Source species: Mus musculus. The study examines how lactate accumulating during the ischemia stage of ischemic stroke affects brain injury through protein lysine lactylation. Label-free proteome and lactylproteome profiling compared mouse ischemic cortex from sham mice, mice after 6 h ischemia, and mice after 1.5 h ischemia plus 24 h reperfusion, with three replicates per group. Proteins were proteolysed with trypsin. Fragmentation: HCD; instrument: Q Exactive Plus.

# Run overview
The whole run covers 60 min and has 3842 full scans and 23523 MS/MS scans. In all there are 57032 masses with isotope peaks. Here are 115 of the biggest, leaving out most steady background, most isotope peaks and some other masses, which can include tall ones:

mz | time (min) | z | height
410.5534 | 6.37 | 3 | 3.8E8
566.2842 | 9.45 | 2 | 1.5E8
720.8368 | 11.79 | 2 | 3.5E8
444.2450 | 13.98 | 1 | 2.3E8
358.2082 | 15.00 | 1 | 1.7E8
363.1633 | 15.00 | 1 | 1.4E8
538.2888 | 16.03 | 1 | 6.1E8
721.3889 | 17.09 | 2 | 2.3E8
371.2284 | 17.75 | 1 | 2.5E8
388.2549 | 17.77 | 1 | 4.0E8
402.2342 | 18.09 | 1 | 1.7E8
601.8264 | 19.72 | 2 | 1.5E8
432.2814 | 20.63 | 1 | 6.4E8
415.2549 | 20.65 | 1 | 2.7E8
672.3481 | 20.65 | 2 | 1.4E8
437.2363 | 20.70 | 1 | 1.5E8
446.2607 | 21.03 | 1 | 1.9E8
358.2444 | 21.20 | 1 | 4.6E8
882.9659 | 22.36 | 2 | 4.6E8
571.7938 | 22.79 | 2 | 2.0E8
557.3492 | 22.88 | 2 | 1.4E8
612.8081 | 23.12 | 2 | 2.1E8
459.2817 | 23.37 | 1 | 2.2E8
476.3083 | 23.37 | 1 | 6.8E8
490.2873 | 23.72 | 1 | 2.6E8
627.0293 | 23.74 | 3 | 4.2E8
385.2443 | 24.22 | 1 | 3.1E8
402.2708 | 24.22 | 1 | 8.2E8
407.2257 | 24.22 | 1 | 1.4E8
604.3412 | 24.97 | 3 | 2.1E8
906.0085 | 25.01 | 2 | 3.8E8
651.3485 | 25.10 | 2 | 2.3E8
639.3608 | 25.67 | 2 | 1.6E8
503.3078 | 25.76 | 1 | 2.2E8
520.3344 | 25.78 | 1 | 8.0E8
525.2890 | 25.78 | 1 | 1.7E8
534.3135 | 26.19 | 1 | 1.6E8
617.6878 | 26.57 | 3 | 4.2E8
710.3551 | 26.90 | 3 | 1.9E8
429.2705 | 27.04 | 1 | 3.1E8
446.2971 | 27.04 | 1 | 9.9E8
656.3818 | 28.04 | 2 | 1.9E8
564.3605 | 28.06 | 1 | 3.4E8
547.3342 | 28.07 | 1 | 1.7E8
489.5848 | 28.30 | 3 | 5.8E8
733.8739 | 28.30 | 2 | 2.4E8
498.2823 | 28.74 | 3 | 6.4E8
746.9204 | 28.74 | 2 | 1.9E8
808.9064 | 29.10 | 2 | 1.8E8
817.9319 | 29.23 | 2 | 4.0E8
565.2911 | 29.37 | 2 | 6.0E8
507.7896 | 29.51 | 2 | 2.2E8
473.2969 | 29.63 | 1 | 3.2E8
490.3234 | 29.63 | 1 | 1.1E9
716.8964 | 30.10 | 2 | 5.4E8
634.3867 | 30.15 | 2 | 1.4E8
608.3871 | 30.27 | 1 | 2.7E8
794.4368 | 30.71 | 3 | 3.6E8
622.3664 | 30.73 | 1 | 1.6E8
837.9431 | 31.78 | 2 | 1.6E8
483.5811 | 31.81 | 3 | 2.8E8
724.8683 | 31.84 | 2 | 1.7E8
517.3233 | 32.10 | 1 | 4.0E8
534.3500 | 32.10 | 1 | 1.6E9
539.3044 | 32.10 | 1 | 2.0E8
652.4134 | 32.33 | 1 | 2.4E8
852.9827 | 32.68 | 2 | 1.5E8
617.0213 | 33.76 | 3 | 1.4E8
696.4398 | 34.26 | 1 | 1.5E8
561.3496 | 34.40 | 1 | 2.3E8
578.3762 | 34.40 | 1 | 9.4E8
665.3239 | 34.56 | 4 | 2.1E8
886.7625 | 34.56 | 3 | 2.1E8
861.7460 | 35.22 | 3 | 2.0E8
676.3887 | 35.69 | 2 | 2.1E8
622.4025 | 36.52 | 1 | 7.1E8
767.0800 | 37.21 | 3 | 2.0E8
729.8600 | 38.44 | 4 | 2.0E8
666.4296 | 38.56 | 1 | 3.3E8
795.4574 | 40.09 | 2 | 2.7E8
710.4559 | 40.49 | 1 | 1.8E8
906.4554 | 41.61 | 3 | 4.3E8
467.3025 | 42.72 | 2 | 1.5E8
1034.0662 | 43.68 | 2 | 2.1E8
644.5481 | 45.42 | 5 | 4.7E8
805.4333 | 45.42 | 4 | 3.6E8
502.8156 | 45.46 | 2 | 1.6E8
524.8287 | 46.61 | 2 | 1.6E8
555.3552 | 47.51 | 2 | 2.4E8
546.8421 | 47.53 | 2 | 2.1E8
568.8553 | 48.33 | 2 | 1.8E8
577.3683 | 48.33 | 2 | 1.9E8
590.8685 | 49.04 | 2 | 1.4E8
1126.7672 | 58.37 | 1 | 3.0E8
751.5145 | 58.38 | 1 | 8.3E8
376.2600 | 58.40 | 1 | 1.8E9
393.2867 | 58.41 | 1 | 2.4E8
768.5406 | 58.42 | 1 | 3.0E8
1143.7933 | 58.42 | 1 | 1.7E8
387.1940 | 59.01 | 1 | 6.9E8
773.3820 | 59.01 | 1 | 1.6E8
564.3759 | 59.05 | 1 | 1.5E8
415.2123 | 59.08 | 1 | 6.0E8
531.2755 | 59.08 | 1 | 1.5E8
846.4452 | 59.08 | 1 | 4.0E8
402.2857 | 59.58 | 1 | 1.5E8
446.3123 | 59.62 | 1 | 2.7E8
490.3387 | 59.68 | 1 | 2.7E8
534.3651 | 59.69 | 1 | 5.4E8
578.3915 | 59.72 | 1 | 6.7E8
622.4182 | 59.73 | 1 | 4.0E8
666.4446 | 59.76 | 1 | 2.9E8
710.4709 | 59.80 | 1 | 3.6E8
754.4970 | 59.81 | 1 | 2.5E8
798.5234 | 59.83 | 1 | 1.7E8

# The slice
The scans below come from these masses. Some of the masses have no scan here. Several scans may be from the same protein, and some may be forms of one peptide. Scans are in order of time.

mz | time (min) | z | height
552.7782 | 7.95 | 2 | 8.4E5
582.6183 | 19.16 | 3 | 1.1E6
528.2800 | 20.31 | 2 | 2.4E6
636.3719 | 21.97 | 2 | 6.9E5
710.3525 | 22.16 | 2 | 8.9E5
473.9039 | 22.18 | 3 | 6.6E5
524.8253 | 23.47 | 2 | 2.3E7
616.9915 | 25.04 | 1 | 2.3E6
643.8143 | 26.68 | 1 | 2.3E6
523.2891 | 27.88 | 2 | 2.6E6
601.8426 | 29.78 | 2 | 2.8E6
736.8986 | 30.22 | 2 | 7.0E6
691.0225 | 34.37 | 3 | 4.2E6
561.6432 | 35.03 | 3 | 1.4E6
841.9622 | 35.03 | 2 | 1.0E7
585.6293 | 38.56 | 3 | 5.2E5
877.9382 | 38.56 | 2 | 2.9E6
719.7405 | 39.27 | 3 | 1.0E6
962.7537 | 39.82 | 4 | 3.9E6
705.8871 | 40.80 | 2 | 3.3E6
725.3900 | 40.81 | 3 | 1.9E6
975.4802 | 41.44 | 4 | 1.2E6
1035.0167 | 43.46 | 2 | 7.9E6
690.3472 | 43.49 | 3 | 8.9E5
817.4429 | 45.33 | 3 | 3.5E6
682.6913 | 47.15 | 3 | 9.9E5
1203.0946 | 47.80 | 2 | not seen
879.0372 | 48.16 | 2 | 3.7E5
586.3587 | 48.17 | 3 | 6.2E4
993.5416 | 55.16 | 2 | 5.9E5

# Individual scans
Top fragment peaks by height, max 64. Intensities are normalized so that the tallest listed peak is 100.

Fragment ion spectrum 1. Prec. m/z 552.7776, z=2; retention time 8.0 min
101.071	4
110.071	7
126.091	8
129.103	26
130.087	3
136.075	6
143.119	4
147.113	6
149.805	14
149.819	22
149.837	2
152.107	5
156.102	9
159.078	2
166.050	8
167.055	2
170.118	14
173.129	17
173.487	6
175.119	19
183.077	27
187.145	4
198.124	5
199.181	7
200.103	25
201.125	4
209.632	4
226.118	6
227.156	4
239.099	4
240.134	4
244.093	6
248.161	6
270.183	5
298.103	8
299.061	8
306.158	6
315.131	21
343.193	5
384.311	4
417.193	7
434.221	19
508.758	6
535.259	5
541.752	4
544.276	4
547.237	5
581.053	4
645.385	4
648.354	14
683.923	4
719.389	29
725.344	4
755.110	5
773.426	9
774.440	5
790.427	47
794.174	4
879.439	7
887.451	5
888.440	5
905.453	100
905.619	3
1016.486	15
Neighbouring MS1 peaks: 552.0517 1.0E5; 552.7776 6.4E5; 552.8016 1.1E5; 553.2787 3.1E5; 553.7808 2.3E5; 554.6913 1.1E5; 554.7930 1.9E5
What it could be:
#1 AQDAAK(hib)QMR (prob. 0.90)
Source protein: MAP7 domain-containing protein 2 (Map7d2, A2AG50)
Peak identities: 101.071 = immonium Q, 175.119 = y1, 183.077 = b2-NH3, 200.103 = b2, 244.093 = int. QD, 298.103 = b3-NH3, 306.158 = y2, 315.131 = b3, 417.193 = y3-NH3, 434.221 = y3, 648.354 = y4, 719.389 = y5, 790.427 = y6, 887.451 = y7-H2O, 905.453 = y7, 1016.486 = y8-NH3

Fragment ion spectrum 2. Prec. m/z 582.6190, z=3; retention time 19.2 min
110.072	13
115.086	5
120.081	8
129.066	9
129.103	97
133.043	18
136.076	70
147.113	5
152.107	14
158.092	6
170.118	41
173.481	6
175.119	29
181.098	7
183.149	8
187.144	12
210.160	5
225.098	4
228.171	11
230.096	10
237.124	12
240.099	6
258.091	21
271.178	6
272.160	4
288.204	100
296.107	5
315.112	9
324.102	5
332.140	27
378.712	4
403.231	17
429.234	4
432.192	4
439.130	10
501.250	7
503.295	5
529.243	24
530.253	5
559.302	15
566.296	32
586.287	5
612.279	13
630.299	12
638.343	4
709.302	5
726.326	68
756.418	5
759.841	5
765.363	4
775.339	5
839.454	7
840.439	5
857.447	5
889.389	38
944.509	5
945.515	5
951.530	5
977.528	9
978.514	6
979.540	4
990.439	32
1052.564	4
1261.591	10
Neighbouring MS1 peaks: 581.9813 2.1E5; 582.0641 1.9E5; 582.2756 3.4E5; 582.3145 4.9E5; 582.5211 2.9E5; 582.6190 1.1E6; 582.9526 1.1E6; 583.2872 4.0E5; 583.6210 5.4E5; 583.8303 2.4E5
What it could be:
#1 KVPC(cam)GK(hib)TYC(cam)YDLR (prob. 0.90)
Source protein: Mitochondrial carrier homolog 2 (Mtch2, Q791V5)
Peak identities: 133.043 = immonium C(cam), 136.076 = immonium Y, 158.092 = y1-NH3, 175.119 = y1, 210.160 = b2-H2O, 228.171 = b2, 230.096 = int. PC(cam)-CO, 258.091 = int. PC(cam), 271.178 = y2-NH3, 272.160 = int. GK(hib), 288.204 = y2, 296.107 = int. YC(cam)-CO, 315.112 = int. PC(cam)G, 324.102 = int. YC(cam), 378.712 = b6^2+, 403.231 = y3, 429.234 = b7^2+, 432.192 = int. C(cam)GK(hib), 439.130 = int. C(cam)YD, 529.243 = int. PC(cam)GK(hib), 566.296 = y4, 709.302 = y5-NH3, 726.326 = y5, 759.841 = y11^2+, 839.454 = b7-H2O, 889.389 = y6, 990.439 = y7, 1261.591 = y9

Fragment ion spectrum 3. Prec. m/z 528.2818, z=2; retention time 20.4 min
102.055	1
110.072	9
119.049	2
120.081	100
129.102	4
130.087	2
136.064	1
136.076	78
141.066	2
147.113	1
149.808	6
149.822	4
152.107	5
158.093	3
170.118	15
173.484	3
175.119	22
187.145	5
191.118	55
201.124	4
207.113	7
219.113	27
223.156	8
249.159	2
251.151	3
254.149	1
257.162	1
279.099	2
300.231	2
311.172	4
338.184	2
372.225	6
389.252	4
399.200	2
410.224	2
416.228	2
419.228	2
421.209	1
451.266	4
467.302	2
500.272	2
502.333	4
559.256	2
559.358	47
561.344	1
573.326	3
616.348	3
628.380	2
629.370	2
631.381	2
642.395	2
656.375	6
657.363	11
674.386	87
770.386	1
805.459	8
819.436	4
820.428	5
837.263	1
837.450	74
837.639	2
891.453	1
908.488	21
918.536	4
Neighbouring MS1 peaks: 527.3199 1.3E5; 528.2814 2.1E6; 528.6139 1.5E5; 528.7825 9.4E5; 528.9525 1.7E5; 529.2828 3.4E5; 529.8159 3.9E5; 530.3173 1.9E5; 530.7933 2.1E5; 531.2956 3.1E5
What it could be:
#1 FAYDGLK(hib)R (prob. 0.90)
Source protein: NADH-ubiquinone oxidoreductase 75 kDa subunit, mitochondrial (Ndufs1, Q91VD9)
Peak identities: 120.081 = immonium F, 136.076 = immonium Y, 158.093 = y1-NH3, 175.119 = y1, 191.118 = a2, 219.113 = b2, 279.099 = int. YD, 372.225 = y2-NH3, 389.252 = y2, 410.224 = y6-H2O^2+, 419.228 = y6^2+, 500.272 = int. DGLK(hib), 502.333 = y3, 559.358 = y4, 656.375 = y5-H2O, 657.363 = y5-NH3, 674.386 = y5, 819.436 = y6-H2O, 820.428 = y6-NH3, 837.450 = y6, 891.453 = y7-NH3, 908.488 = y7

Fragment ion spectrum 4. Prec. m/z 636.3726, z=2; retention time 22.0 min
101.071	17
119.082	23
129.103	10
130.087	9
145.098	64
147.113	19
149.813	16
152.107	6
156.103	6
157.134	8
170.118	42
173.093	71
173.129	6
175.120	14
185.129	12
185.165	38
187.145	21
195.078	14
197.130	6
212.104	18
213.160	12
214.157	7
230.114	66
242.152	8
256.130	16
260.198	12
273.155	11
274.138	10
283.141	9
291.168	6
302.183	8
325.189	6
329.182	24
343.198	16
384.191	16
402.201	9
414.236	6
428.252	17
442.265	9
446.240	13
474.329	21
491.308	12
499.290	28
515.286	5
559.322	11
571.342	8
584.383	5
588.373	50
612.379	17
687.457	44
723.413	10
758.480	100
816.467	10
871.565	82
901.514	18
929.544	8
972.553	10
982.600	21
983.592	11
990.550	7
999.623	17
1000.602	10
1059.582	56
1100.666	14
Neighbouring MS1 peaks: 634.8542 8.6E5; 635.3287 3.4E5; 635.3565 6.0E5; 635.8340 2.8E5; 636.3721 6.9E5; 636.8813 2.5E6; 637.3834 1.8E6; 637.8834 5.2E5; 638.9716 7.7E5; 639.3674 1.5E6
What it could be:
#1 LVSAK(hib)QLGVDR (prob. 0.90)
Source protein: Ribosome quality control complex subunit NEMF (Nemf, Q8CCP0)
Peak identities: 101.071 = immonium Q, 175.120 = y1, 185.165 = a2, 213.160 = b2, 442.265 = b8^2+, 446.240 = y4, 559.322 = y5, 901.514 = y7, 972.553 = y8, 982.600 = b9, 1059.582 = y9

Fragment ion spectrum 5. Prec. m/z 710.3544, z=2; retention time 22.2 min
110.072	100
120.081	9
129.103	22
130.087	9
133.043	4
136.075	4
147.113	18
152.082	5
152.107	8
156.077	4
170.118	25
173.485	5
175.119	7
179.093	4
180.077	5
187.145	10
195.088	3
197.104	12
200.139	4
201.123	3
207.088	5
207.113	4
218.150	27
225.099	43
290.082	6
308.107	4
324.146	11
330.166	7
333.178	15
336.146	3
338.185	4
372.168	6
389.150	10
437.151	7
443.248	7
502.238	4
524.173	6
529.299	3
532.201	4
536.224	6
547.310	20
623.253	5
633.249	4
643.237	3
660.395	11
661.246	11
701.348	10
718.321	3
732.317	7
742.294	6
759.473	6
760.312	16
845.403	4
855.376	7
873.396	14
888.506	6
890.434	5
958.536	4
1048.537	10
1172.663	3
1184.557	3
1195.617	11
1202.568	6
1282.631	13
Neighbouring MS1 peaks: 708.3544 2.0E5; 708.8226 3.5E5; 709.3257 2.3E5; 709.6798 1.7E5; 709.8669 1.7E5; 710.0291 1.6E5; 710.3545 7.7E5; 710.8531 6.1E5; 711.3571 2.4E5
What it could be:
#1 HSFC(cam)EVLK(hib)DAK (prob. 0.90)
Source protein: NADH-ubiquinone oxidoreductase 75 kDa subunit, mitochondrial (Ndufs1, Q91VD9)
Peak identities: 110.072 = immonium H, 120.081 = immonium F, 129.103 = y1-H2O, 130.087 = y1-NH3, 133.043 = immonium C(cam), 147.113 = y1, 197.104 = a2, 200.139 = y2-H2O, 201.123 = y2-NH3, 207.088 = b2-H2O, 218.150 = y2, 225.099 = b2, 290.082 = int. C(cam)E, 308.107 = int. FC(cam), 330.166 = int. K(hib)D, 333.178 = y3, 372.168 = b3, 389.150 = int. C(cam)EV, 437.151 = int. FC(cam)E, 443.248 = int. LK(hib)D, 502.238 = int. C(cam)EVL, 529.299 = y4-H2O, 532.201 = b4, 547.310 = y4, 633.249 = a5, 643.237 = b5-H2O, 660.395 = y5, 661.246 = b5, 701.348 = precursor-H2O^2+, 732.317 = a6, 742.294 = b6-H2O, 760.312 = b6, 845.403 = a7, 873.396 = b7, 888.506 = y7, 1048.537 = y8, 1195.617 = y9, 1282.631 = y10

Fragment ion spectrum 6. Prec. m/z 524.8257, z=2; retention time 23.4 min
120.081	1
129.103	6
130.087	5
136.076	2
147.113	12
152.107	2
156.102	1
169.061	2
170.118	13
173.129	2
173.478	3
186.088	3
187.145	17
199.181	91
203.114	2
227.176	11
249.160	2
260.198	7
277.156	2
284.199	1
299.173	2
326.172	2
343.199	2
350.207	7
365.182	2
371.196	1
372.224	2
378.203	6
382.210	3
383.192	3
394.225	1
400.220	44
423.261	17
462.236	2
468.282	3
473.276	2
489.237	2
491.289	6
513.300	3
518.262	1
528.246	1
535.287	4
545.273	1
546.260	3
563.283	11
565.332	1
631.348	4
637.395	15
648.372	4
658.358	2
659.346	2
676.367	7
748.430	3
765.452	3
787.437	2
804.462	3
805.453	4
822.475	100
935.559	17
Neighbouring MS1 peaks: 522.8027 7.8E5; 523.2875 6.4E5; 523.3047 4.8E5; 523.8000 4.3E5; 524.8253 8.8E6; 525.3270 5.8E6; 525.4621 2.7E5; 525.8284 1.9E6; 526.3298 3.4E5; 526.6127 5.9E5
What it could be:
#1 LIGQK(hib)YLK (prob. 0.90)
Source protein: Ras/Rap GTPase-activating protein SynGAP (Syngap1, F6SEU4)
Peak identities: 129.103 = y1-H2O, 130.087 = y1-NH3, 136.076 = immonium Y, 147.113 = y1, 186.088 = int. GQ, 199.181 = a2, 227.176 = b2, 249.160 = int. YL-CO, 260.198 = y2, 277.156 = int. YL, 284.199 = b3, 299.173 = int. IGQ, 343.199 = int. QK(hib), 350.207 = int. K(hib)Y-CO, 378.203 = int. K(hib)Y, 400.220 = int. GQK(hib), 423.261 = y3, 468.282 = y7^2+, 491.289 = int. K(hib)YL, 563.283 = int. GQK(hib)Y, 637.395 = y4, 748.430 = y5-NH3, 765.452 = y5, 805.453 = y6-NH3, 822.475 = y6, 935.559 = y7

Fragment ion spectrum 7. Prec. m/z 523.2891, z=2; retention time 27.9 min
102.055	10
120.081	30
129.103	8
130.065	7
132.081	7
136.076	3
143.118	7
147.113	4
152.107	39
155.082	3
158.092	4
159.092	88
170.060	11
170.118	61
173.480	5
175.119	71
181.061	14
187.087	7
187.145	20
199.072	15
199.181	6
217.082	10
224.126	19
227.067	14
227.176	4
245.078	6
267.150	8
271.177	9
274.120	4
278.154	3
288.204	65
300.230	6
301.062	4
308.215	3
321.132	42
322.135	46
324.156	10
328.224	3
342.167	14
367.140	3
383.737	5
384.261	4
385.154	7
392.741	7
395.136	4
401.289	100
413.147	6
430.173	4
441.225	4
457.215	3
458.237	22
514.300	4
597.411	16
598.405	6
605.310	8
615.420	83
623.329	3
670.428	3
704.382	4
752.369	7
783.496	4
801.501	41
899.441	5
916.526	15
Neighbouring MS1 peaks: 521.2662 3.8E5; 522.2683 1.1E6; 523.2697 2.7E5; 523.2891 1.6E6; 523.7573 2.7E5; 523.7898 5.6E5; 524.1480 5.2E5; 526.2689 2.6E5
What it could be:
#1 EDWK(hib)IIR (prob. 0.90)
Source protein: NADH-ubiquinone oxidoreductase 75 kDa subunit, mitochondrial (Ndufs1, Q91VD9)
Peak identities: 102.055 = a1, 158.092 = y1-NH3, 159.092 = immonium W, 175.119 = y1, 199.181 = int. II-CO, 217.082 = a2, 227.067 = b2-H2O, 227.176 = int. II, 245.078 = b2, 271.177 = y2-NH3, 288.204 = y2, 300.230 = int. K(hib)I-CO, 308.215 = y4^2+, 328.224 = int. K(hib)I, 384.261 = y3-NH3, 392.741 = y5-NH3^2+, 401.289 = y3, 413.147 = b3-H2O, 514.300 = int. WK(hib)I, 597.411 = y4-H2O, 615.420 = y4, 801.501 = y5, 916.526 = y6

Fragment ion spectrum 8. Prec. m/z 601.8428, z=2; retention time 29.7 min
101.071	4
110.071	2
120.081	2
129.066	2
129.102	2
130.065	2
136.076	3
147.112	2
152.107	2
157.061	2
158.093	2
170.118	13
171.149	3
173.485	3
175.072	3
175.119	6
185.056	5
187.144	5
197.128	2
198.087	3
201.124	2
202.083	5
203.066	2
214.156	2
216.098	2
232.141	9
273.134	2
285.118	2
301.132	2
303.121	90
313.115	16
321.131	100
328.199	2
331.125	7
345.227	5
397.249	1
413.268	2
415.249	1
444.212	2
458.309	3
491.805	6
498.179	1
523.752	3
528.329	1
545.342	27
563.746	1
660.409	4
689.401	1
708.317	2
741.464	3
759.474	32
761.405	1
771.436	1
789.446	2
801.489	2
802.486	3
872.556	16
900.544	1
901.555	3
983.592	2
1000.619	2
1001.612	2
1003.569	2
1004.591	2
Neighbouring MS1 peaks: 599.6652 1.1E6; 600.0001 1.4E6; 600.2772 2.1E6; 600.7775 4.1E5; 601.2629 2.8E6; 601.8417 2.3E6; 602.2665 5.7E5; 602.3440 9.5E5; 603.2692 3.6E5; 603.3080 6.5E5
What it could be:
#1 DSQIK(hib)SIIGR (prob. 0.90)
Source protein: Ras/Rap GTPase-activating protein SynGAP (Syngap1, F6SEU4)
Peak identities: 101.071 = immonium Q, 158.093 = y1-NH3, 175.072 = a2, 175.119 = y1, 185.056 = b2-H2O, 203.066 = b2, 232.141 = y2, 313.115 = b3-H2O, 328.199 = y3-NH3, 331.125 = b3, 345.227 = y3, 444.212 = b4, 458.309 = y4, 491.805 = y8-H2O^2+, 545.342 = y5, 741.464 = y6-H2O, 759.474 = y6, 872.556 = y7, 983.592 = y8-NH3, 1000.619 = y8

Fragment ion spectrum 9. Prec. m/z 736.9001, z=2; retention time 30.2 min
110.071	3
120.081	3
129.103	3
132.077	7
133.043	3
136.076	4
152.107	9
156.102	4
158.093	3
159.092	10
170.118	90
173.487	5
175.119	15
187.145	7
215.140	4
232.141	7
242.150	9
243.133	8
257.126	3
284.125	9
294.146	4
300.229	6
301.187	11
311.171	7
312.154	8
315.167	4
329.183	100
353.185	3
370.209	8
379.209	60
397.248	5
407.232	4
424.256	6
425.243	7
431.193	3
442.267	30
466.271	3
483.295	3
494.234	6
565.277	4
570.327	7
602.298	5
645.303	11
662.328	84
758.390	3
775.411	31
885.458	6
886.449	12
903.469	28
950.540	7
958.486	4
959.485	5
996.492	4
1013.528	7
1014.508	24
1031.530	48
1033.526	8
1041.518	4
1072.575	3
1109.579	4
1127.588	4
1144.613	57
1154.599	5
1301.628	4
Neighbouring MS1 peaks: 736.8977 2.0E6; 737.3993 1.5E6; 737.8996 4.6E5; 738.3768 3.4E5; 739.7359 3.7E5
What it could be:
#1 NK(hib)LQQLPADFGR (prob. 0.90)
Source protein: Leucine-rich repeat-containing protein 59 (Lrrc59, Q922Q8)
Peak identities: 120.081 = immonium F, 158.093 = y1-NH3, 175.119 = y1, 232.141 = y2, 242.150 = int. LQ, 257.126 = int. QQ, 284.125 = int. PAD, 301.187 = a2, 311.171 = b2-H2O, 312.154 = b2-NH3, 329.183 = b2, 370.209 = int. LQQ, 379.209 = y3, 424.256 = b3-H2O, 425.243 = b3-NH3, 431.193 = int. PADF, 442.267 = b3, 483.295 = int. LQQL, 494.234 = y4, 565.277 = y5, 570.327 = b4, 645.303 = y6-NH3, 662.328 = y6, 758.390 = y7-NH3, 775.411 = y7, 885.458 = y8-H2O, 886.449 = y8-NH3, 903.469 = y8, 1013.528 = y9-H2O, 1014.508 = y9-NH3, 1031.530 = y9, 1127.588 = y10-NH3, 1144.613 = y10

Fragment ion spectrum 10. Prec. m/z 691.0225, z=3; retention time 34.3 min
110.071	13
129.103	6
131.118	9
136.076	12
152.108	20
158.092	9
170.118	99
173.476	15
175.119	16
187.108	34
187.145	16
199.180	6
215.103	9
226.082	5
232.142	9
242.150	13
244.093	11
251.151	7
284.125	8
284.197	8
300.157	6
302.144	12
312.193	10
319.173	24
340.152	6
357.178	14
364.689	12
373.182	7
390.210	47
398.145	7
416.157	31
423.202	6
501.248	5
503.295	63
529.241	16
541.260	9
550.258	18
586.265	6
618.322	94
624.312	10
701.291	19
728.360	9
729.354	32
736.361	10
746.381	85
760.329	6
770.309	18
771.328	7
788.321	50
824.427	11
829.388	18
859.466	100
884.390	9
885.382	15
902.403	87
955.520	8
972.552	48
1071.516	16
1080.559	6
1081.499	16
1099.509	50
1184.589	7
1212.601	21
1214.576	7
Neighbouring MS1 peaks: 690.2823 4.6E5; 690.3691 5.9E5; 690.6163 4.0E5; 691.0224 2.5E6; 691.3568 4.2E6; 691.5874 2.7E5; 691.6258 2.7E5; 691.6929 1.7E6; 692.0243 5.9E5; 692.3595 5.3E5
What it could be:
#1 YDHLGDSPK(hib)ILQDIASGR (prob. 0.90)
Source protein: NADH-ubiquinone oxidoreductase 75 kDa subunit, mitochondrial (Ndufs1, Q91VD9)
Peak identities: 110.071 = immonium H, 136.076 = immonium Y, 158.092 = y1-NH3, 175.119 = y1, 232.142 = y2, 242.150 = int. LQ, 244.093 = int. QD, 251.151 = int. HL, 284.197 = int. PK(hib)-CO, 300.157 = int. DIA, 302.144 = y3-NH3, 312.193 = int. PK(hib), 319.173 = y3, 357.178 = int. LQD, 364.689 = y7-H2O^2+, 373.182 = y4-NH3, 390.210 = y4, 398.145 = b3-H2O, 416.157 = b3, 423.202 = int. DHLG, 501.248 = a4, 503.295 = y5, 529.241 = b4, 550.258 = b9^2+, 586.265 = b5, 618.322 = y6, 701.291 = b6, 729.354 = y7-NH3, 746.381 = y7, 760.329 = a7, 770.309 = b7-H2O, 788.321 = b7, 859.466 = y8, 885.382 = b8, 955.520 = y9-NH3, 972.552 = y9, 1071.516 = a9, 1081.499 = b9-H2O, 1099.509 = b9, 1212.601 = b10

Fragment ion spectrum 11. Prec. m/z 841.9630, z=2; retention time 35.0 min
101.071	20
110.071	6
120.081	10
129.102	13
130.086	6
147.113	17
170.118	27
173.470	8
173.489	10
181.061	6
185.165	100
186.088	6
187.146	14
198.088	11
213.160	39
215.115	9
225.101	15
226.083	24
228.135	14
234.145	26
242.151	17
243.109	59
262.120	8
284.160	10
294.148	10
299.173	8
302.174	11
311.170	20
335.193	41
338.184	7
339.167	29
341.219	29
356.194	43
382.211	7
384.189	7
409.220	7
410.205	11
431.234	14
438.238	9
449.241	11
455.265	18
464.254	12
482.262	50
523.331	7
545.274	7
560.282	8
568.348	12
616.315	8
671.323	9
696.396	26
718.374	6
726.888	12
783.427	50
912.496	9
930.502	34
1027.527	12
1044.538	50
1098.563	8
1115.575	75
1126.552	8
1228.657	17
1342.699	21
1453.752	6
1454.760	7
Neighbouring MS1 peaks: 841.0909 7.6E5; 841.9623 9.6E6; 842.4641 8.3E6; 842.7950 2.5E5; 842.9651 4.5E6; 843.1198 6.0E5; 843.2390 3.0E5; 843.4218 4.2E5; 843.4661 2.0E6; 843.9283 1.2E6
What it could be:
#1 VIQNLANFSK(hib)FTSK (prob. 0.90)
Source protein: Ras/Rap GTPase-activating protein SynGAP (Syngap1, F6SEU4)
Peak identities: 101.071 = immonium Q, 120.081 = immonium F, 129.102 = y1-H2O, 130.086 = y1-NH3, 147.113 = y1, 185.165 = a2, 186.088 = int. AN, 213.160 = b2, 215.115 = int. QN-CO, 228.135 = int. NL, 234.145 = y2, 242.151 = int. IQ, 243.109 = int. QN, 262.120 = int. NF, 284.160 = int. SK(hib)-H2O, 299.173 = int. NLA, 302.174 = int. SK(hib), 335.193 = y3, 341.219 = b3, 356.194 = int. IQN, 438.238 = b4-NH3, 449.241 = int. FSK(hib), 455.265 = b4, 464.254 = y4-H2O, 482.262 = y4, 568.348 = b5, 696.396 = y5, 783.427 = y6, 930.502 = y7, 1044.538 = y8, 1115.575 = y9, 1228.657 = y10, 1342.699 = y11

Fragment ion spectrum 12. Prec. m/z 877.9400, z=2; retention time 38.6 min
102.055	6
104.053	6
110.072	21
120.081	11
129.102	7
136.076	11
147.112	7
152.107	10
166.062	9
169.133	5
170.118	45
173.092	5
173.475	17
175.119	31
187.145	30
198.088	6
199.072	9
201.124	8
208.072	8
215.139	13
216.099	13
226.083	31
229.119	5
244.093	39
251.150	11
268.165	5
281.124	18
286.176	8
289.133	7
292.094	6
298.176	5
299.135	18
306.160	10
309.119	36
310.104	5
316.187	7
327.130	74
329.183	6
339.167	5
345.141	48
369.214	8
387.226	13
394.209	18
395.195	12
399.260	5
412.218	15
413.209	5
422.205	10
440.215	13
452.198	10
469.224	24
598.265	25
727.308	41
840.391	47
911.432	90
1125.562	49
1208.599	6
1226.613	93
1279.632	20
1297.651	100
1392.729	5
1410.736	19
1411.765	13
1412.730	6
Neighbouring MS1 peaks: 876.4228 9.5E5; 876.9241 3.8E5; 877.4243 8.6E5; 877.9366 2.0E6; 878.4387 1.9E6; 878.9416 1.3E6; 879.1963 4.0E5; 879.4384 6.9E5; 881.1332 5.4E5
What it could be:
#1 ENTLATK(hib)AIEEYMR (prob. 0.90)
Source protein: Ras/Rap GTPase-activating protein SynGAP (Syngap1, F6SEU4)
Peak identities: 102.055 = a1, 104.053 = immonium M, 136.076 = immonium Y, 173.092 = int. AT, 175.119 = y1, 187.145 = int. TL-CO, 215.139 = int. TL, 216.099 = a2, 226.083 = b2-H2O, 244.093 = b2, 286.176 = int. K(hib)A, 289.133 = y2-NH3, 298.176 = int. TK(hib)-H2O, 306.160 = y2, 316.187 = int. TK(hib), 327.130 = b3-H2O, 329.183 = int. NTL, 345.141 = b3, 369.214 = int. ATK(hib)-H2O, 387.226 = int. ATK(hib), 399.260 = int. K(hib)AI, 440.215 = b4-H2O, 452.198 = y3-NH3, 469.224 = y3, 598.265 = y4, 727.308 = y5, 840.391 = y6, 911.432 = y7, 1125.562 = y8, 1208.599 = y9-H2O, 1226.613 = y9, 1279.632 = y10-H2O, 1297.651 = y10, 1392.729 = y11-H2O, 1410.736 = y11

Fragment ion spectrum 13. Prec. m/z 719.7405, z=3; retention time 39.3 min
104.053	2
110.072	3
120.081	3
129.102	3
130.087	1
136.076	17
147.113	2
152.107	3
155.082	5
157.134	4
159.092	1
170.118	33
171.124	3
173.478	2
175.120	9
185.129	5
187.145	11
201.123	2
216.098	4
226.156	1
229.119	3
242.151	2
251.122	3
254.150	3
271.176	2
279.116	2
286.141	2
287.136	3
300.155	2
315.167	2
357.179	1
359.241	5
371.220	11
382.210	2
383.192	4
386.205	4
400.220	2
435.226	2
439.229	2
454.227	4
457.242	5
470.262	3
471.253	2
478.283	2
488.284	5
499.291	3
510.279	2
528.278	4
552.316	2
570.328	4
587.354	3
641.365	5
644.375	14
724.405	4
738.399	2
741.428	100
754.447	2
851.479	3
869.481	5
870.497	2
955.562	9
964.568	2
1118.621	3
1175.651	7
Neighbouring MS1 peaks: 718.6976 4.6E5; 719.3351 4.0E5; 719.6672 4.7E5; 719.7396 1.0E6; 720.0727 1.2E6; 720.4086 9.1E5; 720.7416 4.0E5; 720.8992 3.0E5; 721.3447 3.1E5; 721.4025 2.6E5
What it could be:
#1 IASQVAALDLGYK(hib)PGVEAIR (prob. 0.90)
Source protein: NADH-ubiquinone oxidoreductase 75 kDa subunit, mitochondrial (Ndufs1, Q91VD9)
Peak identities: 136.076 = immonium Y, 155.082 = int. PG, 157.134 = a2, 175.120 = y1, 185.129 = b2, 201.123 = int. LD-CO, 216.098 = int. SQ, 229.119 = int. LD, 242.151 = int. VAA, 254.150 = b3-H2O, 271.176 = y2-NH3, 286.141 = int. DLG, 287.136 = int. ASQ, 300.155 = int. ALD, 315.167 = int. SQV, 357.179 = int. GVEA, 359.241 = y3, 371.220 = y7^2+, 382.210 = b4-H2O, 383.192 = b4-NH3, 386.205 = int. ASQV, 400.220 = b4, 435.226 = int. GYK(hib), 471.253 = y4-NH3, 478.283 = y8^2+, 488.284 = y4, 499.291 = b5, 552.316 = b6-H2O, 570.328 = b6, 587.354 = y5, 641.365 = b7, 644.375 = y6, 724.405 = y7-NH3, 741.428 = y7, 754.447 = b8, 869.481 = b9, 870.497 = y16-H2O^2+, 955.562 = y8, 1118.621 = y9, 1175.651 = y10

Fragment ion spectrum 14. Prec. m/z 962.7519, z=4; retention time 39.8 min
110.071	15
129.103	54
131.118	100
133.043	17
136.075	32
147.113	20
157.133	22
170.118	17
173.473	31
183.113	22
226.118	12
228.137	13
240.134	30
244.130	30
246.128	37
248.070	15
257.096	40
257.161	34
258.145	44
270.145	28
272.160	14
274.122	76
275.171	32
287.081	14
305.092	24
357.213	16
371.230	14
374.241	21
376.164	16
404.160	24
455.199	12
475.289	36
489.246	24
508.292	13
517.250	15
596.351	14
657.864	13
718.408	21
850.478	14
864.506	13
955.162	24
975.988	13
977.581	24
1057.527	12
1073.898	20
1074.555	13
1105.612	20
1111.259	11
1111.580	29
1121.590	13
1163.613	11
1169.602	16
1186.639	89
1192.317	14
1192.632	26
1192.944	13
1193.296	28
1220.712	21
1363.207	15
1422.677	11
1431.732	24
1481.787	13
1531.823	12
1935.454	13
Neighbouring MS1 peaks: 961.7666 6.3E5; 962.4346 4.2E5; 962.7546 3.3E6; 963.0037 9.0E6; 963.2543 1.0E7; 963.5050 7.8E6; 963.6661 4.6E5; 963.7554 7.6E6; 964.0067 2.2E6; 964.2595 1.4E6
What it could be:
#1 LC(cam)SGVLGTVVHGK(hib)VLQYYQESEKPEELGSVTVQK (prob. 0.35)
Source protein: Mitochondrial carrier homolog 2 (Mtch2, Q791V5), if the peptide is right
Peak identities: 110.071 = immonium H, 129.103 = y1-H2O, 133.043 = immonium C(cam), 136.075 = immonium Y, 147.113 = y1, 226.118 = int. SGV-H2O, 244.130 = int. SGV, 246.128 = a2, 257.161 = y2-H2O, 258.145 = y2-NH3, 272.160 = int. LGT, 274.122 = b2, 275.171 = y2, 287.081 = int. C(cam)SG-H2O, 305.092 = int. C(cam)SG, 357.213 = y3-NH3, 371.230 = int. GK(hib)V, 374.241 = y3, 404.160 = int. C(cam)SGV, 475.289 = y4, 508.292 = int. VHGK(hib), 517.250 = b5, 657.864 = y12^2+, 718.408 = y7, 975.988 = y17^2+, 1057.527 = y18^2+, 1111.259 = y29^3+, 1169.602 = y11-NH3, 1186.639 = y11, 1192.317 = y32^3+, 1363.207 = y23^2+, 1431.732 = y24^2+

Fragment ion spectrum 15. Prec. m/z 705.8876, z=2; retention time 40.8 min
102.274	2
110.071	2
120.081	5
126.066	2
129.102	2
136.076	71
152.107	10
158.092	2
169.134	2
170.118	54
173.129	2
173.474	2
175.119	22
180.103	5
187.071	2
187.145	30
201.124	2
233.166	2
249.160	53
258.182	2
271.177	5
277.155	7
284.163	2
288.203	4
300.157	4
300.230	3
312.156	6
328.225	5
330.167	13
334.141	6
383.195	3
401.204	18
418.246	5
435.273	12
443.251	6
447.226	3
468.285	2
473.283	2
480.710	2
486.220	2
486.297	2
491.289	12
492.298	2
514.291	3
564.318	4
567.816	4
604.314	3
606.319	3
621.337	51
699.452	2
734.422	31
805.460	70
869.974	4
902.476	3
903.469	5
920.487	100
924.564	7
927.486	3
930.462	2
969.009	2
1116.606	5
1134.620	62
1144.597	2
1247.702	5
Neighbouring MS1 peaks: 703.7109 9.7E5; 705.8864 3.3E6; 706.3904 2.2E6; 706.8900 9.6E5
What it could be:
#1 YLK(hib)DAIGEFIR (prob. 0.90)
Source protein: Ras/Rap GTPase-activating protein SynGAP (Syngap1, F6SEU4)
Peak identities: 120.081 = immonium F, 136.076 = immonium Y, 158.092 = y1-NH3, 175.119 = y1, 187.071 = int. DA, 249.160 = a2, 271.177 = y2-NH3, 277.155 = b2, 288.203 = y2, 300.157 = int. DAI, 300.230 = int. LK(hib)-CO, 328.225 = int. LK(hib), 330.167 = int. K(hib)D, 334.141 = int. GEF, 401.204 = int. K(hib)DA, 418.246 = y3-NH3, 435.273 = y3, 443.251 = int. LK(hib)D, 447.226 = int. IGEF, 473.283 = b3-H2O, 491.289 = b3, 514.291 = int. LK(hib)DA, 564.318 = y4, 567.816 = y9^2+, 604.314 = y5-NH3, 606.319 = b4, 621.337 = y5, 734.422 = y6, 805.460 = y7, 902.476 = y8-H2O, 920.487 = y8, 1116.606 = y9-H2O, 1134.620 = y9, 1247.702 = y10

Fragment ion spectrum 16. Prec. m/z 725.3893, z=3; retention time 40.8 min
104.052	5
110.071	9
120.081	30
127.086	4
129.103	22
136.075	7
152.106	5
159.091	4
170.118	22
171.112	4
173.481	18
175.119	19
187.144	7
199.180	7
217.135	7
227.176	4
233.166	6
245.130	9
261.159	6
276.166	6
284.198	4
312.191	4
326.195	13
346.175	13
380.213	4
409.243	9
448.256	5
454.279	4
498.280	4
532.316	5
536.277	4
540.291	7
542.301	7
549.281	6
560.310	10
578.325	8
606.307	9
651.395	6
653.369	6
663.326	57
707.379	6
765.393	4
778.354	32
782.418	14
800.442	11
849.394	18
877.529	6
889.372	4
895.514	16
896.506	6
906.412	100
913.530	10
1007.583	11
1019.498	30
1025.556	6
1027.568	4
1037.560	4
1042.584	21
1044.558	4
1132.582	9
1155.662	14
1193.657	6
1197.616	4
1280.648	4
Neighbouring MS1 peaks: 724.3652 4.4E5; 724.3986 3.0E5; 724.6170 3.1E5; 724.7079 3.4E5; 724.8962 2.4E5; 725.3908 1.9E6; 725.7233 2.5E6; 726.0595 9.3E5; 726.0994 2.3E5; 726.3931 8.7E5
What it could be:
#1 KNPPK(hib)MLFLLGADGGC(cam)ITR (prob. 0.90)
Source protein: NADH-ubiquinone oxidoreductase 75 kDa subunit, mitochondrial (Ndufs1, Q91VD9)
Peak identities: 104.052 = immonium M, 120.081 = immonium F, 171.112 = int. LG, 175.119 = y1, 199.180 = int. LL-CO, 227.176 = int. LL, 233.166 = int. LF-CO, 261.159 = int. LF, 276.166 = y2, 284.198 = int. LLG, 312.191 = int. PK(hib), 326.195 = b5^2+, 409.243 = int. PPK(hib), 448.256 = b7^2+, 549.281 = y4, 578.325 = b9^2+, 606.307 = y5, 651.395 = b5, 653.369 = int. PPK(hib)ML, 663.326 = y6, 765.393 = b6-NH3, 778.354 = y7, 782.418 = b6, 800.442 = int. PPK(hib)MLF, 849.394 = y8, 889.372 = y9-NH3, 895.514 = b7, 906.412 = y9, 1019.498 = y10, 1025.556 = b8-NH3, 1042.584 = b8, 1132.582 = y11, 1155.662 = b9

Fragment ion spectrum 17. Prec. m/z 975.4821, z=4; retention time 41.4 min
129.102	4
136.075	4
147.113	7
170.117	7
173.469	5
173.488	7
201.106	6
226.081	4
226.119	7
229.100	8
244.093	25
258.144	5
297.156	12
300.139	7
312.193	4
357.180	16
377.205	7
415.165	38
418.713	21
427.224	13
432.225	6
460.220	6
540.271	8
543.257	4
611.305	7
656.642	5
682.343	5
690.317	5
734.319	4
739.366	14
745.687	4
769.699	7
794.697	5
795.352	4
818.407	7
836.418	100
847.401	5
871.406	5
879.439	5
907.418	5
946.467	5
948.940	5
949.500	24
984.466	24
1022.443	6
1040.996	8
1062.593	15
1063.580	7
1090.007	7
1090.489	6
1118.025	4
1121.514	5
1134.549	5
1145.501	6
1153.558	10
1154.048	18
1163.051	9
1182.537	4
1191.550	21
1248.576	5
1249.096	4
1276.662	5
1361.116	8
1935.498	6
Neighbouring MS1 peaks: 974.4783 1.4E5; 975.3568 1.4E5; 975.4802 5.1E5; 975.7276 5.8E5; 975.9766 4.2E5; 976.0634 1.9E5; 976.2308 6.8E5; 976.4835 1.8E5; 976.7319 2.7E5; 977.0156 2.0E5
What it could be:
#1 QDLPK(hib)DC(cam)FIVYQGHHGDVGAPMADVILPGAAYTEK (prob. 0.40)
Source protein: NADH-ubiquinone oxidoreductase 75 kDa subunit, mitochondrial (Ndufs1, Q91VD9), if the peptide is right
Peak identities: 129.102 = y1-H2O, 136.075 = immonium Y, 147.113 = y1, 201.106 = int. PM-CO, 226.081 = b2-H2O, 226.119 = int. GAP, 229.100 = int. PM, 244.093 = b2, 258.144 = y2-H2O, 297.156 = int. PGAA, 300.139 = int. APM, 312.193 = int. PK(hib), 357.180 = b3, 377.205 = y3, 415.165 = int. PMAD, 418.713 = y8^2+, 460.220 = int. PGAAY, 540.271 = y4, 611.305 = y5, 682.343 = y6, 734.319 = int. PK(hib)DC(cam)F, 739.366 = y7, 818.407 = y8-H2O, 836.418 = y8, 847.401 = int. PK(hib)DC(cam)FI, 949.500 = y9, 1062.593 = y10, 1090.007 = b18-NH3^2+, 1090.489 = b8, 1118.025 = b19-H2O^2+, 1153.558 = y23^2+, 1361.116 = b24-NH3^2+

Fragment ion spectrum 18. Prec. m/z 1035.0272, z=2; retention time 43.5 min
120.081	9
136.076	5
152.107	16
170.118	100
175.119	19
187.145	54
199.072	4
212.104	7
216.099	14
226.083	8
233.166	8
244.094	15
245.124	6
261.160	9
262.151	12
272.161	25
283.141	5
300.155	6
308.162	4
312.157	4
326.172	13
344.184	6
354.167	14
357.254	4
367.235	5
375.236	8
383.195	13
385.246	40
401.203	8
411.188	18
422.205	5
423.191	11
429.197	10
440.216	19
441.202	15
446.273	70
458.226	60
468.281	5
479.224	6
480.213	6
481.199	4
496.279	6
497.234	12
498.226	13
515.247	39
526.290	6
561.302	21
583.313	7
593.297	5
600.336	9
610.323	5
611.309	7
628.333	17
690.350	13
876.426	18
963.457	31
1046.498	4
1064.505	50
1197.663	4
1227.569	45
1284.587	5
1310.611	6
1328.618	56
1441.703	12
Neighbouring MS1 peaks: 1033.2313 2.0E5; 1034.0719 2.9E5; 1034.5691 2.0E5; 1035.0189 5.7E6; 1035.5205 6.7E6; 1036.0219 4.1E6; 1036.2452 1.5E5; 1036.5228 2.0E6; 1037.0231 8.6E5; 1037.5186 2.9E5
What it could be:
#1 NEK(hib)GLLTYTSWEDALSR (prob. 0.90)
Source protein: NADH-ubiquinone oxidoreductase 75 kDa subunit, mitochondrial (Ndufs1, Q91VD9)
Peak identities: 136.076 = immonium Y, 175.119 = y1, 216.099 = a2, 226.083 = b2-H2O, 244.094 = b2, 245.124 = y2-NH3, 262.151 = y2, 272.161 = int. K(hib)G, 300.155 = int. DAL, 326.172 = int. EK(hib)-H2O, 344.184 = int. EK(hib), 375.236 = y3, 383.195 = int. EK(hib)G-H2O, 385.246 = int. K(hib)GL, 401.203 = int. EK(hib)G, 429.197 = int. EDAL, 440.216 = b3-H2O, 441.202 = b3-NH3, 446.273 = y4, 458.226 = b3, 497.234 = b4-H2O, 498.226 = b4-NH3, 515.247 = b4, 561.302 = y5, 600.336 = a5, 610.323 = b5-H2O, 611.309 = b5-NH3, 628.333 = b5, 690.350 = y6, 876.426 = y7, 963.457 = y8, 1046.498 = y9-H2O, 1064.505 = y9, 1227.569 = y10, 1310.611 = y11-H2O, 1328.618 = y11, 1441.703 = y12

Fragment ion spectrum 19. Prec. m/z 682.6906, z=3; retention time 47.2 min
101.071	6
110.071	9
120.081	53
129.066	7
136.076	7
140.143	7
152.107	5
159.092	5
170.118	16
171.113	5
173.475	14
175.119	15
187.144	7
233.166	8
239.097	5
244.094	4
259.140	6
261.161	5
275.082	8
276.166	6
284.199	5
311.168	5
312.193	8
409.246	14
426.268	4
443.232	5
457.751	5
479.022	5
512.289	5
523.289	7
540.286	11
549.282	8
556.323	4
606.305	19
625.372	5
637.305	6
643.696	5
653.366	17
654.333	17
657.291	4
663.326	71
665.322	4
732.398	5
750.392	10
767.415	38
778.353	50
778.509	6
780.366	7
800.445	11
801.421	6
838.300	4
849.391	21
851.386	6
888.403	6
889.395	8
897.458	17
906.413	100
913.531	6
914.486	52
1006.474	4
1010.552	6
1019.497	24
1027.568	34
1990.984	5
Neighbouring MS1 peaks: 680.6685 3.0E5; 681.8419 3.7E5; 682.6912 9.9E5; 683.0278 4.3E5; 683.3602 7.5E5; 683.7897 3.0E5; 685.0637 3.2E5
Relative to scan 16, the neutral mass is about 128.10 Da lighter. The peaks in common include scan 16's y2, y4, y5, y6, y7, y8, y9 and y10. Shifted by that mass: that scan's b5 to 523.289 (b4 here), b6 to 654.333 (b5 here), b7 to 767.415 (b6 here), b8 to 914.486 (b7 here), b9 to 1027.568 (b8 here).
What it could be:
#1 NPPK(hib)MLFLLGADGGC(cam)ITR (prob. 0.65)
Source protein: NADH-ubiquinone oxidoreductase 75 kDa subunit, mitochondrial (Ndufs1, Q91VD9), if the peptide is right
Peak identities: 101.071 = int. GA-CO, 120.081 = immonium F, 129.066 = int. GA, 171.113 = int. LG, 175.119 = y1, 233.166 = int. LF-CO, 244.094 = int. GAD, 259.140 = y2-NH3, 261.161 = int. LF, 275.082 = int. GGC(cam), 276.166 = y2, 284.199 = int. LLG, 312.193 = int. PK(hib), 409.246 = int. PPK(hib), 443.232 = int. PK(hib)M, 523.289 = b4, 540.286 = int. PPK(hib)M, 549.282 = y4, 606.305 = y5, 637.305 = b5-NH3, 654.333 = b5, 663.326 = y6, 750.392 = b6-NH3, 767.415 = b6, 778.353 = y7, 800.445 = int. PPK(hib)MLF, 849.391 = y8, 888.403 = y9-H2O, 897.458 = b7-NH3, 906.413 = y9, 914.486 = b7, 1019.497 = y10, 1027.568 = b8

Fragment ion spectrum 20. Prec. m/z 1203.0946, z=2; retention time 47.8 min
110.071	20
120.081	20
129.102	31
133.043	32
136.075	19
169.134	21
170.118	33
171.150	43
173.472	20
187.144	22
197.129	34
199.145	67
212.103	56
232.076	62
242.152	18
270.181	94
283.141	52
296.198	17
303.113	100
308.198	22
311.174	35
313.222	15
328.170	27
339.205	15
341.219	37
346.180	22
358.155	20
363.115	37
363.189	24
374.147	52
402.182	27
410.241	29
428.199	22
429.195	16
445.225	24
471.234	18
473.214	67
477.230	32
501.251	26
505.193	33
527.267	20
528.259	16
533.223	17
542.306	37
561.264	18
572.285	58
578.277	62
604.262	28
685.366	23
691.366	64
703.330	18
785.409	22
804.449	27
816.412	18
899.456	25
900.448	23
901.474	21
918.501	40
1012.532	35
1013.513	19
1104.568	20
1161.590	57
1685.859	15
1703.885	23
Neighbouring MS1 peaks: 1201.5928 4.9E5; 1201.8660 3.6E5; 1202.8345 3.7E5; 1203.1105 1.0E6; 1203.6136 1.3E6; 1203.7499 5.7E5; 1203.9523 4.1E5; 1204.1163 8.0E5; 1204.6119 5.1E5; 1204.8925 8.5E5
What it could be:
#1 VVAAC(cam)AMPVMK(hib)GWNILTNSEK (prob. 0.90)
Source protein: NADH-ubiquinone oxidoreductase 75 kDa subunit, mitochondrial (Ndufs1, Q91VD9)
Peak identities: 129.102 = y1-H2O, 133.043 = immonium C(cam), 171.150 = a2, 199.145 = b2, 242.152 = int. VAA, 270.181 = b3, 303.113 = int. AAC(cam), 313.222 = a4, 328.170 = int. MPV, 341.219 = b4, 358.155 = int. GWN, 363.115 = int. C(cam)AM, 363.189 = y3, 402.182 = int. VAAC(cam), 471.234 = int. GWNI, 477.230 = y4, 501.251 = b5, 542.306 = int. PVMK(hib), 572.285 = b6, 578.277 = y5, 691.366 = y6, 703.330 = b7, 785.409 = int. PVMK(hib)GW, 804.449 = y7, 899.456 = b9, 901.474 = y8-NH3, 918.501 = y8, 1013.513 = b18-NH3^2+, 1104.568 = y9, 1161.590 = y10, 1685.859 = y14-NH3

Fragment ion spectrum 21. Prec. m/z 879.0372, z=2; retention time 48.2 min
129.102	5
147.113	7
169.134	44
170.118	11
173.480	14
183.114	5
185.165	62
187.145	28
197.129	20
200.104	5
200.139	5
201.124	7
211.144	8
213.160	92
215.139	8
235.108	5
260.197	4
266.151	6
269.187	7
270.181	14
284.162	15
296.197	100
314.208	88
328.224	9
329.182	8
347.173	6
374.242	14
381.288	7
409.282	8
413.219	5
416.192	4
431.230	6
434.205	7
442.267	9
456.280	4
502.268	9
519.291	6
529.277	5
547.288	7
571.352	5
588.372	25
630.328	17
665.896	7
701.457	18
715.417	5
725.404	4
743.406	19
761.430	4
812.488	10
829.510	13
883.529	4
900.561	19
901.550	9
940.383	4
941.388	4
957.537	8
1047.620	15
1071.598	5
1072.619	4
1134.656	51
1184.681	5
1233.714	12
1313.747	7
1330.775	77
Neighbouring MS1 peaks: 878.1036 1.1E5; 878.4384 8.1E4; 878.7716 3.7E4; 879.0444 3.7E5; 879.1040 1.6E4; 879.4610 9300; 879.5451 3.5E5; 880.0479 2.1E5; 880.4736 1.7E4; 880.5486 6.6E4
What it could be:
#1 LVTLPVSFAQLK(hib)NLK (prob. 0.90)
Source protein: Leucine-rich repeat-containing protein 59 (Lrrc59, Q922Q8)
Peak identities: 129.102 = y1-H2O, 147.113 = y1, 169.134 = int. PV-CO, 183.114 = int. VT-H2O, 185.165 = a2, 187.145 = int. TL-CO, 197.129 = int. PV, 200.104 = int. AQ, 201.124 = int. VT, 211.144 = int. LP, 213.160 = b2, 215.139 = int. TL, 235.108 = int. SF, 260.197 = y2, 266.151 = int. PVS-H2O, 284.162 = int. PVS, 296.197 = b3-H2O, 314.208 = b3, 328.224 = int. LK(hib), 329.182 = int. K(hib)N, 347.173 = int. FAQ, 374.242 = y3, 409.282 = b4-H2O, 431.230 = int. PVSF, 434.205 = int. SFAQ, 442.267 = y7-NH3^2+, 456.280 = int. QLK(hib), 502.268 = int. PVSFA, 571.352 = y4-NH3, 588.372 = y4, 630.328 = int. PVSFAQ, 665.896 = y11^2+, 701.457 = y5, 812.488 = y6-NH3, 829.510 = y6, 883.529 = y7-NH3, 900.561 = y7, 1047.620 = y8, 1134.656 = y9, 1233.714 = y10, 1313.747 = y11-NH3, 1330.775 = y11

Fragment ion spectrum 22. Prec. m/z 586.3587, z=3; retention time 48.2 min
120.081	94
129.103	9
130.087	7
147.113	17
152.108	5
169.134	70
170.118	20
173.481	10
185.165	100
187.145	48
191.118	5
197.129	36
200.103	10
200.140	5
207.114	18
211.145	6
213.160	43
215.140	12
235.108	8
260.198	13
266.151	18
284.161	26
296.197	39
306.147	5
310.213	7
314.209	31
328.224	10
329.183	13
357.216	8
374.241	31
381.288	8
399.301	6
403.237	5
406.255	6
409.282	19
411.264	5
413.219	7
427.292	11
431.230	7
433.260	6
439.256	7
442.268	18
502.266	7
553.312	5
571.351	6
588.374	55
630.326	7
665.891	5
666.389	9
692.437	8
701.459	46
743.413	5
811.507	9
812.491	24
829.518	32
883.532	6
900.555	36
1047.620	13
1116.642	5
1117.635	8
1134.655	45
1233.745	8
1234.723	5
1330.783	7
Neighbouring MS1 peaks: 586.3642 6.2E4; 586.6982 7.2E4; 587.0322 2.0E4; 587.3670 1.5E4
The same neutral mass as scan 21, at another charge and at about the same time. Shared peaks include scan 21's y4, y5, y6, y7, y8, y9, y11 and y11^2+.
What it could be:
#1 LVTLPVSFAQLK(hib)NLK (prob. 0.90)
Source protein: Leucine-rich repeat-containing protein 59 (Lrrc59, Q922Q8)
Peak identities: 120.081 = immonium F, 129.103 = y1-H2O, 130.087 = y1-NH3, 147.113 = y1, 169.134 = int. PV-CO, 185.165 = a2, 187.145 = int. TL-CO, 197.129 = int. PV, 200.103 = int. AQ, 207.114 = int. SF-CO, 211.145 = int. LP, 213.160 = b2, 215.140 = int. TL, 235.108 = int. SF, 260.198 = y2, 266.151 = int. PVS-H2O, 284.161 = int. PVS, 296.197 = b3-H2O, 306.147 = int. SFA, 310.213 = int. LPV, 314.209 = b3, 328.224 = int. LK(hib), 329.183 = int. K(hib)N, 357.216 = y3-NH3, 374.241 = y3, 399.301 = a4, 409.282 = b4-H2O, 411.264 = int. VTLP, 427.292 = b4, 431.230 = int. PVSF, 442.268 = y7-NH3^2+, 502.266 = int. PVSFA, 571.351 = y4-NH3, 588.374 = y4, 630.326 = int. PVSFAQ, 665.891 = y11^2+, 692.437 = b7-H2O, 701.459 = y5, 812.491 = y6-NH3, 829.518 = y6, 883.532 = y7-NH3, 900.555 = y7, 1047.620 = y8, 1116.642 = y9-H2O, 1117.635 = y9-NH3, 1134.655 = y9, 1330.783 = y11

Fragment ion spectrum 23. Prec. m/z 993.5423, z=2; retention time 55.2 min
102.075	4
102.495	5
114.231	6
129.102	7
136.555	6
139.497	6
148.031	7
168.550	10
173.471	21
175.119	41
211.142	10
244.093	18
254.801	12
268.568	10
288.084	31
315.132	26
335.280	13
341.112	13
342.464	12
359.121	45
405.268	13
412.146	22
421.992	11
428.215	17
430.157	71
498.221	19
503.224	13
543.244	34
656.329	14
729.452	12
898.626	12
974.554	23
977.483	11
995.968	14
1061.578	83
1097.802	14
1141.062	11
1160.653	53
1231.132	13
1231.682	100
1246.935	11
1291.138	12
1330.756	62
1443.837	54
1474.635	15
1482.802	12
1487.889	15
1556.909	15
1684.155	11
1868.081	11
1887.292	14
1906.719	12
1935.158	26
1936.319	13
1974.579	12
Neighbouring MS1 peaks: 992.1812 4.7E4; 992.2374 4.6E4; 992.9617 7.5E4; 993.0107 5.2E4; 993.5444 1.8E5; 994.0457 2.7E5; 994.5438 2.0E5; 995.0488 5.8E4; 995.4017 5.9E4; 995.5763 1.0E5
What it could be:
#1 DDGAAILVAVSNMVQK(hib)IR (prob. 0.90)
Source protein: NADH-ubiquinone oxidoreductase 75 kDa subunit, mitochondrial (Ndufs1, Q91VD9)
Peak identities: 175.119 = y1, 244.093 = int. DGA, 288.084 = b3, 315.132 = int. DGAA, 341.112 = b4-H2O, 359.121 = b4, 412.146 = b5-H2O, 430.157 = b5, 543.244 = b6, 656.329 = b7, 729.452 = y5, 974.554 = y7, 1061.578 = y8, 1160.653 = y9, 1231.682 = y10, 1330.756 = y11, 1443.837 = y12, 1556.909 = y13

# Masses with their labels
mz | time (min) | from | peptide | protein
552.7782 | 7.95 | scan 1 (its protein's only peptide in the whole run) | AQDAAK(hib)QMR | Map7d2 (rests on one peptide)
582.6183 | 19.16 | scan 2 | KVPC(cam)GK(hib)TYC(cam)YDLR | Mtch2
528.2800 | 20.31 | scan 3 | FAYDGLK(hib)R | Ndufs1
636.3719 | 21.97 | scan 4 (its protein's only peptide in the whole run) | LVSAK(hib)QLGVDR | Nemf (rests on one peptide)
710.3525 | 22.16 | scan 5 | HSFC(cam)EVLK(hib)DAK | Ndufs1
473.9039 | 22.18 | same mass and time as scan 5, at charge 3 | HSFC(cam)EVLK(hib)DAK | Ndufs1
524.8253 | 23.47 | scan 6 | LIGQK(hib)YLK | Syngap1
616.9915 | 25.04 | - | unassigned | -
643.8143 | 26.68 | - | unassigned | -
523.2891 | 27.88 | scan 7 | EDWK(hib)IIR | Ndufs1
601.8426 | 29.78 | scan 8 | DSQIK(hib)SIIGR | Syngap1
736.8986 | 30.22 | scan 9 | NK(hib)LQQLPADFGR | Lrrc59
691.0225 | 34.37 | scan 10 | YDHLGDSPK(hib)ILQDIASGR | Ndufs1
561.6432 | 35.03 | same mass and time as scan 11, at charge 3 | VIQNLANFSK(hib)FTSK | Syngap1
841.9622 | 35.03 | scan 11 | VIQNLANFSK(hib)FTSK | Syngap1
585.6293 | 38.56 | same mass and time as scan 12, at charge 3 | ENTLATK(hib)AIEEYMR | Syngap1
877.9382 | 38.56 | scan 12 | ENTLATK(hib)AIEEYMR | Syngap1
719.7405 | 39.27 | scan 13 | IASQVAALDLGYK(hib)PGVEAIR | Ndufs1
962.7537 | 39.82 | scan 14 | LC(cam)SGVLGTVVHGK(hib)VLQYYQESEKPEELGSVTVQK (only a guess) | Mtch2, if the peptide is right
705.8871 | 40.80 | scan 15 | YLK(hib)DAIGEFIR | Syngap1
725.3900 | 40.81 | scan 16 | KNPPK(hib)MLFLLGADGGC(cam)ITR | Ndufs1
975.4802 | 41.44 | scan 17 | QDLPK(hib)DC(cam)FIVYQGHHGDVGAPMADVILPGAAYTEK (only a guess) | Ndufs1, if the peptide is right
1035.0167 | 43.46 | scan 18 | NEK(hib)GLLTYTSWEDALSR | Ndufs1
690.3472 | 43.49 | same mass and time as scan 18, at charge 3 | NEK(hib)GLLTYTSWEDALSR | Ndufs1
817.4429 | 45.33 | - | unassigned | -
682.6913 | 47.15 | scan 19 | NPPK(hib)MLFLLGADGGC(cam)ITR (uncertain) | Ndufs1, if the peptide is right
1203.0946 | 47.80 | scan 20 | VVAAC(cam)AMPVMK(hib)GWNILTNSEK | Ndufs1
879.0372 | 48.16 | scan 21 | LVTLPVSFAQLK(hib)NLK | Lrrc59
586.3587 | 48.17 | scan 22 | LVTLPVSFAQLK(hib)NLK | Lrrc59
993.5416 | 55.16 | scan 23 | DDGAAILVAVSNMVQK(hib)IR | Ndufs1

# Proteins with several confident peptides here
- Scans 3, 5, 7, 10, 13, 16, 18, 20 and 23: 9 peptides of NADH-ubiquinone oxidoreductase 75 kDa subunit, mitochondrial (Ndufs1, Q91VD9). These scans cover residues 88-108, 292-299, 309-325, 442-470, 484-501, 519-557 and 618-624 of its 727 residues. Scans 17 and 19 may belong here too.
- Scans 6, 8, 11, 12 and 15: 5 peptides of Ras/Rap GTPase-activating protein SynGAP (Syngap1, F6SEU4). These scans cover residues 486-515, 629-642 and 1253-1262 of its 1340 residues.
- Scans 9, 21 and 22: 2 peptides of Leucine-rich repeat-containing protein 59 (Lrrc59, Q922Q8). These scans cover residues 72-83 and 97-111 of its 307 residues.